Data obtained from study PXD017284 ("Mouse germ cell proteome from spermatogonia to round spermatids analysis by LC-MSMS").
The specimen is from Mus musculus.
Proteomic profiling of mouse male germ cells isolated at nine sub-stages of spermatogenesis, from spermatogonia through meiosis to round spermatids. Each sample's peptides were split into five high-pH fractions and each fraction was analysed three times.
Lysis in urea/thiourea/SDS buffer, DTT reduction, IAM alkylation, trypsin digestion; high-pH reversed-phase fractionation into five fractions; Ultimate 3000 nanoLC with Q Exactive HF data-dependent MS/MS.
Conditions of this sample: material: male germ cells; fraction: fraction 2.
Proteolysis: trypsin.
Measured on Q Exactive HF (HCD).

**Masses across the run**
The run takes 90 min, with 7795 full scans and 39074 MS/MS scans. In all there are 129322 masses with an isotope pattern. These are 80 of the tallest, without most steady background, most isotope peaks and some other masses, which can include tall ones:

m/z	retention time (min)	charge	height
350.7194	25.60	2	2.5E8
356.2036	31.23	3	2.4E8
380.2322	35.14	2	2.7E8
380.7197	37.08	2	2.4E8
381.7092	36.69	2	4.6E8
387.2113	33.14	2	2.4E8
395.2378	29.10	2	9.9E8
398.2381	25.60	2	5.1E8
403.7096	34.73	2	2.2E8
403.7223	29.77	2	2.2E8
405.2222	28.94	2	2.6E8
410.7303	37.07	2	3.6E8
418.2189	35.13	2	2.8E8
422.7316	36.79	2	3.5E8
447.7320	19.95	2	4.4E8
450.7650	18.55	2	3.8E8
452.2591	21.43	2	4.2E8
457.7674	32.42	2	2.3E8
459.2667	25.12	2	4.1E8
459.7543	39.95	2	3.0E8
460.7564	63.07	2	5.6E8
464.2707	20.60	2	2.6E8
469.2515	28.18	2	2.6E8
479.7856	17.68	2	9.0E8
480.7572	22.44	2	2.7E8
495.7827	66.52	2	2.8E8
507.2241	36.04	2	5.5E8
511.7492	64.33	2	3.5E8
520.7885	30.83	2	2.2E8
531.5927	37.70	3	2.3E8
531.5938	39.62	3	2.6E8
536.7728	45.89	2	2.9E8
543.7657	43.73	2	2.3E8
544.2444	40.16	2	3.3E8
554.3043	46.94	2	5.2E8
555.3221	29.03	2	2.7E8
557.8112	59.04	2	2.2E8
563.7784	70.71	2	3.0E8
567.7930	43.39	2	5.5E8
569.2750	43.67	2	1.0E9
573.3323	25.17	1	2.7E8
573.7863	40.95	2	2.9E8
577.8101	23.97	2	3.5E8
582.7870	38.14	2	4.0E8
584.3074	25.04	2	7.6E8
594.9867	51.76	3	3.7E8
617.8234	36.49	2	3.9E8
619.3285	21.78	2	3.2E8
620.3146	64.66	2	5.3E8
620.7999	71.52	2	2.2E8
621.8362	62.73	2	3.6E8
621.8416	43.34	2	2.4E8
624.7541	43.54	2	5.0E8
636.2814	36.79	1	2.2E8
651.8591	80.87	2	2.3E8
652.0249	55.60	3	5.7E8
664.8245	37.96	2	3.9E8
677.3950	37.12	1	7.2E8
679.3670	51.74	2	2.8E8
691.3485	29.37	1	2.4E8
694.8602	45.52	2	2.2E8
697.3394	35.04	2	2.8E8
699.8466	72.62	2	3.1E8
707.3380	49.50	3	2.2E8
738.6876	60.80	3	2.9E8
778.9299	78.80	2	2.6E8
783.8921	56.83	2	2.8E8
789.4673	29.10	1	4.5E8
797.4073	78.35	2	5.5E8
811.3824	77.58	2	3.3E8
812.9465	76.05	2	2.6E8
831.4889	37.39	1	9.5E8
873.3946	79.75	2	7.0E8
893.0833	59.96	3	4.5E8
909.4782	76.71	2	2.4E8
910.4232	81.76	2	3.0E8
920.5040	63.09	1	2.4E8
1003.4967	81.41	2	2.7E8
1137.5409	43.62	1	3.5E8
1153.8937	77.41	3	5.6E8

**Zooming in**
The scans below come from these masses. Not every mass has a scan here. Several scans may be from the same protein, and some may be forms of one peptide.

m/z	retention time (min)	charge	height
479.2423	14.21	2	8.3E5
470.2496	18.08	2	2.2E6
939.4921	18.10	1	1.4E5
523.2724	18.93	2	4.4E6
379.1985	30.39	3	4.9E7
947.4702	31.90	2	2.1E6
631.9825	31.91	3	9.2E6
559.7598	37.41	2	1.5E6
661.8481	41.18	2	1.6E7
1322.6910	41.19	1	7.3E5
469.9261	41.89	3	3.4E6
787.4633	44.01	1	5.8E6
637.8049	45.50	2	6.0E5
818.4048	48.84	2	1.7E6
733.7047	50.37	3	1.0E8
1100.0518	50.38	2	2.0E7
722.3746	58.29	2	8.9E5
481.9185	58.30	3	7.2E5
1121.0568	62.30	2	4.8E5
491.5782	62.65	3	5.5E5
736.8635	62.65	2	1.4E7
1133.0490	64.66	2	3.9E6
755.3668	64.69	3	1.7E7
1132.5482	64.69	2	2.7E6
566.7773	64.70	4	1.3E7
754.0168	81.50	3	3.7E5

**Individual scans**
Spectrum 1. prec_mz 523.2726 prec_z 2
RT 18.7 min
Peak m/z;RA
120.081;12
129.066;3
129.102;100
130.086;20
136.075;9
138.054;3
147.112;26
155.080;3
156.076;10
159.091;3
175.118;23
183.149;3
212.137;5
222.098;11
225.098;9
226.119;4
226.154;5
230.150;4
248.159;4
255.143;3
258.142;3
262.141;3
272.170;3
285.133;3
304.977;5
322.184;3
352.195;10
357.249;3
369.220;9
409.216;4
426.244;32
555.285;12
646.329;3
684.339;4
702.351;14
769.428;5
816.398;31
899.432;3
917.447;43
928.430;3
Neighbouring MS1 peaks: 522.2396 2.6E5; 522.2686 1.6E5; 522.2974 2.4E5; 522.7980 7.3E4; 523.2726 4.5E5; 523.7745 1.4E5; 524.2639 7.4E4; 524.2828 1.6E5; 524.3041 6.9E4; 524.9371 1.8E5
Sequence: KTNFEGPPR, probability 0.99
Source protein: Fibronectin type III and SPRY domain-containing protein 1 (Fsd1, Q7TPM6)
Identified fragments:
175.118 y1
272.170 y2
369.220 y3
426.244 y4
555.285 y5
702.351 y6
816.398 y7
917.447 y8
230.150 b2
255.143 y2-NH3
352.195 y3-NH3
409.216 y4-NH3
684.339 y6-H2O
899.432 y8-H2O
212.137 b2-H2O
155.080 internal-GP
120.081 imm F

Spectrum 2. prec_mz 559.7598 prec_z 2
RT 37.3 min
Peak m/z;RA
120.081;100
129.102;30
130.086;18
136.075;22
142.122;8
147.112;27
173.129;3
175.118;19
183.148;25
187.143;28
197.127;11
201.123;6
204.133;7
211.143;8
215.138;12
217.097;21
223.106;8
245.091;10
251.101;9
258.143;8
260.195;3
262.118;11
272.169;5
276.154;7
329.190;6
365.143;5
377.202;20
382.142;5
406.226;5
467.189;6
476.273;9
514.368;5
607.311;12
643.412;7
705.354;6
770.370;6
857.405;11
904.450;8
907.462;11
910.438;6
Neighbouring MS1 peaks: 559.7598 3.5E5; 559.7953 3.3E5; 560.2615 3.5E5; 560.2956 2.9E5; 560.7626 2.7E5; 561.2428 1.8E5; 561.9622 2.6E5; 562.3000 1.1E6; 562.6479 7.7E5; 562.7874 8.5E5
Sequence: FNSYMVTEK, probability 0.99
Source protein: Intraflagellar transport protein 81 homolog (Ift81, O35594)
Identified fragments:
147.112 y1
276.154 y2
377.202 y3
476.273 y4
607.311 y5
770.370 y6
857.405 y7
262.118 b2
129.102 y1-H2O
130.086 y1-NH3
258.143 y2-H2O
245.091 b2-NH3
173.129 internal-VT-CO
201.123 internal-VT
223.106 internal-SY-CO
251.101 internal-SY
365.143 internal-NSY
382.142 internal-SYM
120.081 imm F
136.075 imm Y

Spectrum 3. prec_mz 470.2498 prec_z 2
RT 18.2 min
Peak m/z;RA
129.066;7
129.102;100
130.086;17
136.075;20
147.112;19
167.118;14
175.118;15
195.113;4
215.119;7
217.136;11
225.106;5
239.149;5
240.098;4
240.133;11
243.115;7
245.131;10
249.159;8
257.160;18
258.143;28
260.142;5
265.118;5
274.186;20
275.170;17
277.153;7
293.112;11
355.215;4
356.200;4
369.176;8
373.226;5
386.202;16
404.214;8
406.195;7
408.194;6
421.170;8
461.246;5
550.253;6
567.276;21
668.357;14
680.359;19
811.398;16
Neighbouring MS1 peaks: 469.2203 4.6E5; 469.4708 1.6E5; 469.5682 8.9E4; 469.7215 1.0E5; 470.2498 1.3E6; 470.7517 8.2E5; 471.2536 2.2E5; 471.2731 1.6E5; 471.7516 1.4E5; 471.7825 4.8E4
Sequence: KMIYEQK, probability 0.99
Source protein: Ubiquitin carboxyl-terminal hydrolase isozyme L5 (Uchl5, Q9WUP7)
Identified fragments:
147.112 y1
275.170 y2
404.214 y3
567.276 y4
680.359 y5
811.398 y6
260.142 b2
373.226 b3
129.102 y1-H2O
130.086 y1-NH3
257.160 y2-H2O
258.143 y2-NH3
386.202 y3-H2O
550.253 y4-NH3
243.115 b2-NH3
355.215 b3-H2O
356.200 b3-NH3
461.246 p-H2O^2
217.136 internal-MI-CO
245.131 internal-MI
249.159 internal-IY-CO
265.118 internal-YE-CO
277.153 internal-IY
293.112 internal-YE
406.195 internal-IYE
408.194 internal-MIY
421.170 internal-YEQ
136.075 imm Y

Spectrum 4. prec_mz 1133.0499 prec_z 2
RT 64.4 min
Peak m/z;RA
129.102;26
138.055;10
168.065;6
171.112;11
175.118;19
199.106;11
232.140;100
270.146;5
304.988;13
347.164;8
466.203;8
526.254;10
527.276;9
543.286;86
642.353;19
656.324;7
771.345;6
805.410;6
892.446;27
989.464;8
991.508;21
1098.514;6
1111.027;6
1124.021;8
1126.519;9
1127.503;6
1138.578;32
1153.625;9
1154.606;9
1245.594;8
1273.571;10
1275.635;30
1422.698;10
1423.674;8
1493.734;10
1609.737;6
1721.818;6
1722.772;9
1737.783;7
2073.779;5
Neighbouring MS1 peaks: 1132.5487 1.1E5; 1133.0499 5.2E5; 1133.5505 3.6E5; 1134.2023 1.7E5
Sequence: TPAKEEDAFHFVSYVPVN[Deamidated]GR selected as M+1, probability 0.90
Source protein: Ubiquitin carboxyl-terminal hydrolase isozyme L5 (Uchl5, Q9WUP7)
Identified fragments:
175.118 y1
232.140 y2
347.164 y3
543.286 y5
642.353 y6
805.410 y7
892.446 y8
991.508 y9
1138.578 y10
1275.635 y11
1422.698 y12
1493.734 y13
1737.783 y15
199.106 b2
270.146 b3
527.276 b5
656.324 b6
771.345 b7
989.464 b9
1126.519 b10
1273.571 b11
1721.818 b15
526.254 y5-NH3
171.112 a2
1098.514 a10
1124.021 p-NH3^2

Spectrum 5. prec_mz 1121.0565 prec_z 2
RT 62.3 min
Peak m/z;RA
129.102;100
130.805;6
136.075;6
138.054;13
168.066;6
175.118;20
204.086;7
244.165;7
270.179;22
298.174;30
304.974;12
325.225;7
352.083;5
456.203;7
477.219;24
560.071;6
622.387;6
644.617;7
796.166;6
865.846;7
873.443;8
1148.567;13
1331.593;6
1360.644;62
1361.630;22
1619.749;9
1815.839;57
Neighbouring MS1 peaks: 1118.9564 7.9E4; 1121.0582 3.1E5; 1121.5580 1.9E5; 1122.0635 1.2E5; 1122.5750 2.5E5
Sequence: [Acetyl]-VGVKPVGSDPDFQPELSGAGSR, probability 0.90
Source protein: Thioredoxin-like protein 1 (Txnl1, Q8CDN6)
Identified fragments:
175.118 y1
873.443 y9
1148.567 y11
1360.644 y13
1815.839 y18
298.174 b3
622.387 b6
270.179 a3

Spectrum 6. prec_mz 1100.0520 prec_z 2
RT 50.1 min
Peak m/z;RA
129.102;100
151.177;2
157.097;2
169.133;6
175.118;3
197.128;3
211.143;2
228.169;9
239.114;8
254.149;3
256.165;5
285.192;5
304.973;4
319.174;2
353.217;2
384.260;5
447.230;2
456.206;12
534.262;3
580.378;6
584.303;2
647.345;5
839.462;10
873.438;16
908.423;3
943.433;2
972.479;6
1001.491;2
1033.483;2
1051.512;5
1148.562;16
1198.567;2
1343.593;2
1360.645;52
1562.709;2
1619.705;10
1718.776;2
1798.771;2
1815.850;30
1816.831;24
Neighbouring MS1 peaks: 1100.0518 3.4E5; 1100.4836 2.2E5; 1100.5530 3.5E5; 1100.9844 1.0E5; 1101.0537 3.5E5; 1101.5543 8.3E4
Against scan 5, this peptide measures about 42.01 Da lighter. Shared peaks include scan 5's y1, y9, y11, y13 and y18. Moved by the same mass: scan 5's b3 to 256.165, b6 to 580.378.
Sequence: VGVKPVGSDPDFQPELSGAGSR, probability 0.99
Source protein: Thioredoxin-like protein 1 (Txnl1, Q8CDN6)
Identified fragments:
175.118 y1
319.174 y3
447.230 y5
534.262 y6
647.345 y7
873.438 y9
1001.491 y10
1148.562 y11
1360.645 y13
1562.709 y15
1619.705 y16
1718.776 y17
1815.850 y18
908.423 y18^2
972.479 y19^2
157.097 b2
256.165 b3
384.260 b4
580.378 b6
839.462 b9
129.102 a2
228.169 a3
169.133 internal-PV-CO
197.128 internal-PV
254.149 internal-PVG
285.192 internal-GVK
456.206 internal-PVGSD

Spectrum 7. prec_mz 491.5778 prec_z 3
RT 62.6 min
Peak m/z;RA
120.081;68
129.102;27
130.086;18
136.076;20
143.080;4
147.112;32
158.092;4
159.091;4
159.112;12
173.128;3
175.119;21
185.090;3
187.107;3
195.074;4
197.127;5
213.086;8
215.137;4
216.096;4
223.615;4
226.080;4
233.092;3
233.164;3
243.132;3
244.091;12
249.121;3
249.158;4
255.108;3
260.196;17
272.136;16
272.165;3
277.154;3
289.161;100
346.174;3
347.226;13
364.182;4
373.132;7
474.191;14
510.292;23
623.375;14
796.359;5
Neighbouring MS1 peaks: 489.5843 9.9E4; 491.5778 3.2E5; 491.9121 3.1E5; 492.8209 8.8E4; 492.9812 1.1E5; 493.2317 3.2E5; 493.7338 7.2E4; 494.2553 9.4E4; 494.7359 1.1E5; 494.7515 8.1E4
Sequence: NEETQTFIYSLK, probability 0.99
Source protein: Fibronectin type III and SPRY domain-containing protein 1 (Fsd1, Q7TPM6)
Identified fragments:
147.112 y1
260.196 y2
347.226 y3
510.292 y4
623.375 y5
244.091 b2
373.132 b3
474.191 b4
129.102 y1-H2O
130.086 y1-NH3
226.080 b2-H2O
216.096 a2
249.121 internal-TF
249.158 internal-IY-CO
277.154 internal-IY
346.174 internal-IYS-H2O
364.182 internal-IYS
120.081 imm F
136.076 imm Y

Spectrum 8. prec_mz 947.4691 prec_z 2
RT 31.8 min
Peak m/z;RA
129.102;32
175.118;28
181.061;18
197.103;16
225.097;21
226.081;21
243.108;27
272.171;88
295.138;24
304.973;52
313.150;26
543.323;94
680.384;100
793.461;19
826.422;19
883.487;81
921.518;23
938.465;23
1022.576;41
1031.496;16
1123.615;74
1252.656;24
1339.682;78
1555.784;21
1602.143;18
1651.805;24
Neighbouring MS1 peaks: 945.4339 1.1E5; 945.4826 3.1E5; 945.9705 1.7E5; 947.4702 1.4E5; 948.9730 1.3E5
Sequence: QNPSQSETTQLHGTLPR, probability 0.85; else QNPSQSETTQLHGTIPR, probability 0.15
I/L variants: identical fragment masses.
Source protein: Rho GTPase-activating protein 17 (Arhgap17, Q3UIA2)
Identified fragments, assuming the first:
175.118 y1
272.171 y2
543.323 y5
680.384 y6
793.461 y7
921.518 y8
1022.576 y9
1123.615 y10
1252.656 y11
1339.682 y12
1651.805 y15
826.422 y15^2
243.108 b2
225.097 b2-H2O
226.081 b2-NH3
938.465 p-H2O^2
295.138 internal-PSQ-H2O
313.150 internal-PSQ

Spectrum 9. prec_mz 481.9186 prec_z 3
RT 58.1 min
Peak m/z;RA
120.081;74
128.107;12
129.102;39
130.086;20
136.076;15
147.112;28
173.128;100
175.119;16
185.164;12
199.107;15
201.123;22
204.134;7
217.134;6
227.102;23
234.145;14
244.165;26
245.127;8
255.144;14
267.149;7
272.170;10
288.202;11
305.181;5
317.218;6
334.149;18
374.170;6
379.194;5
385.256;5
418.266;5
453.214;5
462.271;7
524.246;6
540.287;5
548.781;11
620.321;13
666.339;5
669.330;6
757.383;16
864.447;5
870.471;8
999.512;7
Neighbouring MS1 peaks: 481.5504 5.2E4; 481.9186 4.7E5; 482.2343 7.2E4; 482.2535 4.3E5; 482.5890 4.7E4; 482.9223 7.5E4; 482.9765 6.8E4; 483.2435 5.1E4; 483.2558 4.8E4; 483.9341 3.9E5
Sequence: SIFPEIHSDLASK, probability 0.99
Source protein: Rho GTPase-activating protein 17 (Arhgap17, Q3UIA2)
Identified fragments:
147.112 y1
234.145 y2
305.181 y3
418.266 y4
267.149 y5^2
620.321 y6
757.383 y7
379.194 y7^2
870.471 y8
999.512 y9
548.781 y10^2
201.123 b2
129.102 y1-H2O
130.086 y1-NH3
173.128 a2
199.107 internal-PE-CO
217.134 internal-FP-CO
227.102 internal-PE
245.127 internal-FP
374.170 internal-FPE
120.081 imm F

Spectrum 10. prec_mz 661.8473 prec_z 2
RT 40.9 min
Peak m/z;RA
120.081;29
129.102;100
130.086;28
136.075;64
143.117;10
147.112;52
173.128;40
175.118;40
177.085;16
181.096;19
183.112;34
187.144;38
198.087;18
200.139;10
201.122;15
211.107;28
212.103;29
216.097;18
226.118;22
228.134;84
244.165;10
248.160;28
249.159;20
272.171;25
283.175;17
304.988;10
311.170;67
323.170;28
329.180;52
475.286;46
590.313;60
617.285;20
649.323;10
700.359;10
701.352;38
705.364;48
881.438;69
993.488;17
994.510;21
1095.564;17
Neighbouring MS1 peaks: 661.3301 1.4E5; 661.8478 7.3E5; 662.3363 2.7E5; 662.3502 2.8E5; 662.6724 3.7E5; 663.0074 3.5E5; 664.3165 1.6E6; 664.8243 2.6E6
Sequence: LNTIYQN[Deamidated]NLTK, probability 0.95
Source protein: Glutathione reductase, mitochondrial (Gsr, P47791)
Identified fragments:
147.112 y1
248.160 y2
475.286 y4
590.313 y5
881.438 y7
994.510 y8
1095.564 y9
228.134 b2
329.180 b3
129.102 y1-H2O
130.086 y1-NH3
700.359 y6-H2O
211.107 b2-NH3
311.170 b3-H2O
200.139 a2
198.087 internal-NT-H2O
216.097 internal-NT
136.075 imm Y

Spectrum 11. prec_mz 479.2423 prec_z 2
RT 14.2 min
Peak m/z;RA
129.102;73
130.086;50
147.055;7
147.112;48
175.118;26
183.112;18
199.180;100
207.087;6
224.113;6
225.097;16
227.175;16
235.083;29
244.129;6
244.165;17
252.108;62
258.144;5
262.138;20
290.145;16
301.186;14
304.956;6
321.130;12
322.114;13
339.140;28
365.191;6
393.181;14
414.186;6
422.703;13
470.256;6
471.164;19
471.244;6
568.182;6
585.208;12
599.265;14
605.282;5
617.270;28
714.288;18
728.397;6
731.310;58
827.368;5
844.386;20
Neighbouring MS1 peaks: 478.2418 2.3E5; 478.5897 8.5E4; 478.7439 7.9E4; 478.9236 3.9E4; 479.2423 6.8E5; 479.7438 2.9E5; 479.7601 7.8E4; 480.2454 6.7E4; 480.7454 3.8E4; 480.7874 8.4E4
Sequence: IINHSMDK, probability 0.99
Source protein: Chromodomain helicase DNA binding protein 3 (Chd3, B1AR17)
Identified fragments:
147.112 y1
262.138 y2
393.181 y3
617.270 y5
731.310 y6
844.386 y7
422.703 y7^2
227.175 b2
129.102 y1-H2O
130.086 y1-NH3
244.129 y2-H2O
599.265 y5-H2O
714.288 y6-NH3
827.368 y7-NH3
414.186 y7-NH3^2
199.180 a2
207.087 internal-HS-H2O
224.113 internal-NH-CO
225.097 internal-HS
252.108 internal-NH
321.130 internal-NHS-H2O
339.140 internal-NHS
365.191 internal-INH
471.164 internal-HSMD

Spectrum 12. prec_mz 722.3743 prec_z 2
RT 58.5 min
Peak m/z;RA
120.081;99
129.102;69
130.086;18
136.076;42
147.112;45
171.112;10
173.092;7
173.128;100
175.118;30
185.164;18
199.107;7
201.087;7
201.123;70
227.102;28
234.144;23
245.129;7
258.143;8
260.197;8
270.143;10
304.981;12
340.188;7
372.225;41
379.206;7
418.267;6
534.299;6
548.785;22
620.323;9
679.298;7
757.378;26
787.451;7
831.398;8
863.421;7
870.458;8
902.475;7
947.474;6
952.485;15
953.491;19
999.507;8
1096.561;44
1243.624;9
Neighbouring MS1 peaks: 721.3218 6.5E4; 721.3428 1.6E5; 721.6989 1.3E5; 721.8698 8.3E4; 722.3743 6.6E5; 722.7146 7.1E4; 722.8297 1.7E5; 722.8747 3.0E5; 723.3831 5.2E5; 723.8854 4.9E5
Same neutral mass as scan 9, in a different charge state and at about the same time. The peaks in common include scan 9's y1, y2, y4, y6, y7, y8, y9 and y10^2.
Sequence: SIFPEIHSDLASK, probability 0.99
Source protein: Rho GTPase-activating protein 17 (Arhgap17, Q3UIA2)
Identified fragments:
147.112 y1
234.144 y2
418.267 y4
620.323 y6
757.378 y7
870.458 y8
999.507 y9
1096.561 y10
548.785 y10^2
1243.624 y11
201.123 b2
129.102 y1-H2O
130.086 y1-NH3
173.128 a2
199.107 internal-PE-CO
227.102 internal-PE
245.129 internal-FP
340.188 internal-PEI
679.298 internal-PEIHSD
120.081 imm F

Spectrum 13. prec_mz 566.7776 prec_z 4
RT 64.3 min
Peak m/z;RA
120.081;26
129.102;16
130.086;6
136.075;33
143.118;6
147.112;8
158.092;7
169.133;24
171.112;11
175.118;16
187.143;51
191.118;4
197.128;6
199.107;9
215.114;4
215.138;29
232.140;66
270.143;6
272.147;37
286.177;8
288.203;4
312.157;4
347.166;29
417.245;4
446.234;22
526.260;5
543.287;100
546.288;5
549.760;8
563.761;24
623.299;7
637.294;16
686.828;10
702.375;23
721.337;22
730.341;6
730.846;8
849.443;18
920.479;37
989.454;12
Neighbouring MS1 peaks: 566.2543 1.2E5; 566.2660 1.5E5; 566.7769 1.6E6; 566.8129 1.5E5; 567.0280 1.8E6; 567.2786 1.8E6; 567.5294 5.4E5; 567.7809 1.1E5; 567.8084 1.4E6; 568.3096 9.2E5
Sequence: TPAKEEDAFHFVSYVPVN[Deamidated]GR, probability 0.99
Source protein: Ubiquitin carboxyl-terminal hydrolase isozyme L5 (Uchl5, Q9WUP7)
Identified fragments:
175.118 y1
232.140 y2
347.166 y3
446.234 y4
543.287 y5
272.147 y5^2
199.107 b2
270.143 b3
989.454 b9
563.761 b10^2
637.294 b11^2
686.828 b12^2
730.341 b13^2
158.092 y1-NH3
215.114 y2-NH3
526.260 y5-NH3
721.337 b13-H2O^2
171.112 a2
169.133 internal-VP-CO
197.128 internal-VP
312.157 internal-PVN[Deamidated]
120.081 imm F
136.075 imm Y
730.846 b13^2 isotope

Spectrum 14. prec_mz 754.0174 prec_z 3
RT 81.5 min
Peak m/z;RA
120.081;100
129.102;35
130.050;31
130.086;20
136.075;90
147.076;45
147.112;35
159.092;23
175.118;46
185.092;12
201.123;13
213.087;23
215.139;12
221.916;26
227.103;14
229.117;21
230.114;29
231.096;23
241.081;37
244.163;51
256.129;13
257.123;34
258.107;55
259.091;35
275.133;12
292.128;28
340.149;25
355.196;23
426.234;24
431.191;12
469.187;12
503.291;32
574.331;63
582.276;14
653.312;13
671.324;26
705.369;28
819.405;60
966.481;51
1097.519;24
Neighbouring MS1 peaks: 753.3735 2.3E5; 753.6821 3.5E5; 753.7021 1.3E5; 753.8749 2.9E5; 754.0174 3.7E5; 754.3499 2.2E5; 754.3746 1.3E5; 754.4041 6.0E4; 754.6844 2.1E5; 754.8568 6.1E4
Sequence: EEVELAYQEAMFNMATLNR selected as M+1, probability 0.99
Source protein: Selenide, water dikinase 2 (Sephs2, P97364)
Identified fragments:
175.118 y1
503.291 y4
574.331 y5
705.369 y6
819.405 y7
966.481 y8
1097.519 y9
259.091 b2
671.324 b6
241.081 b2-H2O
340.149 b3-H2O
469.187 b4-H2O
582.276 b5-H2O
653.312 b6-H2O
231.096 a2
201.123 internal-EV-CO
215.139 internal-TL
229.117 internal-EV
230.114 internal-QE-CO
258.107 internal-QE
292.128 internal-YQ
120.081 imm F
136.075 imm Y

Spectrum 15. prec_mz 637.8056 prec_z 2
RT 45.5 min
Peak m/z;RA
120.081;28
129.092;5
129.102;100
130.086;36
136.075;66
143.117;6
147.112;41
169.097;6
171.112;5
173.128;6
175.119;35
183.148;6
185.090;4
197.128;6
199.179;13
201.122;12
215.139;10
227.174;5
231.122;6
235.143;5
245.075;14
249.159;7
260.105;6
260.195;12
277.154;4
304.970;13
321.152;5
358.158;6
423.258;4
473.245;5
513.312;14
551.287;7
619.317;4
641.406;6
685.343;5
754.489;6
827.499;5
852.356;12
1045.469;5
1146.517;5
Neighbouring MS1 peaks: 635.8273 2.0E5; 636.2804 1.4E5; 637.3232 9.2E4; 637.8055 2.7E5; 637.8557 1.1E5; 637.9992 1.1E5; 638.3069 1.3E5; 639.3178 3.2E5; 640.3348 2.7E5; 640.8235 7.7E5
Sequence: KTMNDFDYLK, probability 0.99
Source protein: RAC-gamma serine/threonine-protein kinase (Akt3, Q9WUA6)
Identified fragments:
147.112 y1
260.195 y2
423.258 y3
685.343 y5
1045.469 y8
1146.517 y9
852.356 b7
129.102 y1-H2O
130.086 y1-NH3
120.081 imm F
136.075 imm Y

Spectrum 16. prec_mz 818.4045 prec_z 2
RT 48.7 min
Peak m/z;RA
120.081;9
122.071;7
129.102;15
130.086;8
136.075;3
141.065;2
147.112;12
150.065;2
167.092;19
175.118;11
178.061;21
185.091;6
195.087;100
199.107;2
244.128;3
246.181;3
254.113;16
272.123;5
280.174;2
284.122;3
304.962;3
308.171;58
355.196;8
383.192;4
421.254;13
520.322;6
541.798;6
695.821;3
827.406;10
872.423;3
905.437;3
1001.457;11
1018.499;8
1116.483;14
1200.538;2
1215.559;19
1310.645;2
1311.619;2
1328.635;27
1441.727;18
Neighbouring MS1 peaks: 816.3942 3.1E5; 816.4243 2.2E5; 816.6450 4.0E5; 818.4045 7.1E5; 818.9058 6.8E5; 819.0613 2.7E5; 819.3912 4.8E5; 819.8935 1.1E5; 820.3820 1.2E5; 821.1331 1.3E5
Sequence: GHILVDEFQNTNVK plus a sodium ion in place of a proton (+21.982 Da), site not determined, probability 0.90
Source protein: Glutathione reductase, mitochondrial (Gsr, P47791)
Identified fragments:
147.112 y1
246.181 y2
1001.457 y8
1116.483 y9
1215.559 y10
1328.635 y11
1441.727 y12
195.087 b2
308.171 b3
421.254 b4
520.322 b5
695.821 b12^2
129.102 y1-H2O
130.086 y1-NH3
1311.619 y11-NH3
167.092 a2
280.174 a3
120.081 imm F

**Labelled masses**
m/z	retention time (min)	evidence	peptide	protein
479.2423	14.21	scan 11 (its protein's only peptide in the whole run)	IINHSMDK	Chd3 (rests on one peptide)
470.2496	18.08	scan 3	KMIYEQK	Uchl5
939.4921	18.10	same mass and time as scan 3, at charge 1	KMIYEQK	Uchl5
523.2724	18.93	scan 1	KTNFEGPPR	Fsd1
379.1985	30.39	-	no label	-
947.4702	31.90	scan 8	QNPSQSETTQLHGTLPR	Arhgap17
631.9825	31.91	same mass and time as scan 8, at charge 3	QNPSQSETTQLHGTLPR	Arhgap17
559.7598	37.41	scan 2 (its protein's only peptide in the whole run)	FNSYMVTEK	Ift81 (rests on one peptide)
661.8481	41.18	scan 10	LNTIYQN[Deamidated]NLTK	Gsr
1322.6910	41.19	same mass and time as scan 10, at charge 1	LNTIYQN[Deamidated]NLTK	Gsr
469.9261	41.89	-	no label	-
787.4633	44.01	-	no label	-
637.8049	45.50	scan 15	KTMNDFDYLK	Akt3
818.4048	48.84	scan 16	GHILVDEFQNTNVK + a sodium ion in place of a proton (+21.982 Da) (site open)	Gsr
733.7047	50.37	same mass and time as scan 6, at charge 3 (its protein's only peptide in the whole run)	VGVKPVGSDPDFQPELSGAGSR	Txnl1 (rests on one peptide)
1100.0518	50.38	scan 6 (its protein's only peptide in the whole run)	VGVKPVGSDPDFQPELSGAGSR	Txnl1 (rests on one peptide)
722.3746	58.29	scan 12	SIFPEIHSDLASK	Arhgap17
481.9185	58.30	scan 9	SIFPEIHSDLASK	Arhgap17
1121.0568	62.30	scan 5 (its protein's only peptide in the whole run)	[Acetyl]-VGVKPVGSDPDFQPELSGAGSR	Txnl1 (rests on one peptide)
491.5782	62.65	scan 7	NEETQTFIYSLK	Fsd1
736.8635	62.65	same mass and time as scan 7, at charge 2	NEETQTFIYSLK	Fsd1
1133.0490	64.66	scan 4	TPAKEEDAFHFVSYVPVN[Deamidated]GR selected as M+1	Uchl5
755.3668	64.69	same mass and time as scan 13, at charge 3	TPAKEEDAFHFVSYVPVN[Deamidated]GR	Uchl5
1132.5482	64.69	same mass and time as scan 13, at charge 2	TPAKEEDAFHFVSYVPVN[Deamidated]GR	Uchl5
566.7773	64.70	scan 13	TPAKEEDAFHFVSYVPVN[Deamidated]GR	Uchl5
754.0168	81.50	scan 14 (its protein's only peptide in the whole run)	EEVELAYQEAMFNMATLNR selected as M+1	Sephs2 (rests on one peptide)

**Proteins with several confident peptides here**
- Scans 1 and 7: 2 peptides of Fibronectin type III and SPRY domain-containing protein 1 (Fsd1, Q7TPM6). These scans cover residues 19-30 and 204-212 of its 496 residues.
- Scans 3, 4 and 13: 2 peptides of Ubiquitin carboxyl-terminal hydrolase isozyme L5 (Uchl5, Q9WUP7). These scans cover residues 155-174 and 228-234 of its 329 residues.
- Scans 8, 9 and 12: 2 peptides of Rho GTPase-activating protein 17 (Arhgap17, Q3UIA2). These scans cover residues 746-762 and 815-827 of its 846 residues.
- Scans 10 and 16: 2 peptides of Glutathione reductase, mitochondrial (Gsr, P47791). These scans cover residues 132-142 and 333-346 of its 500 residues.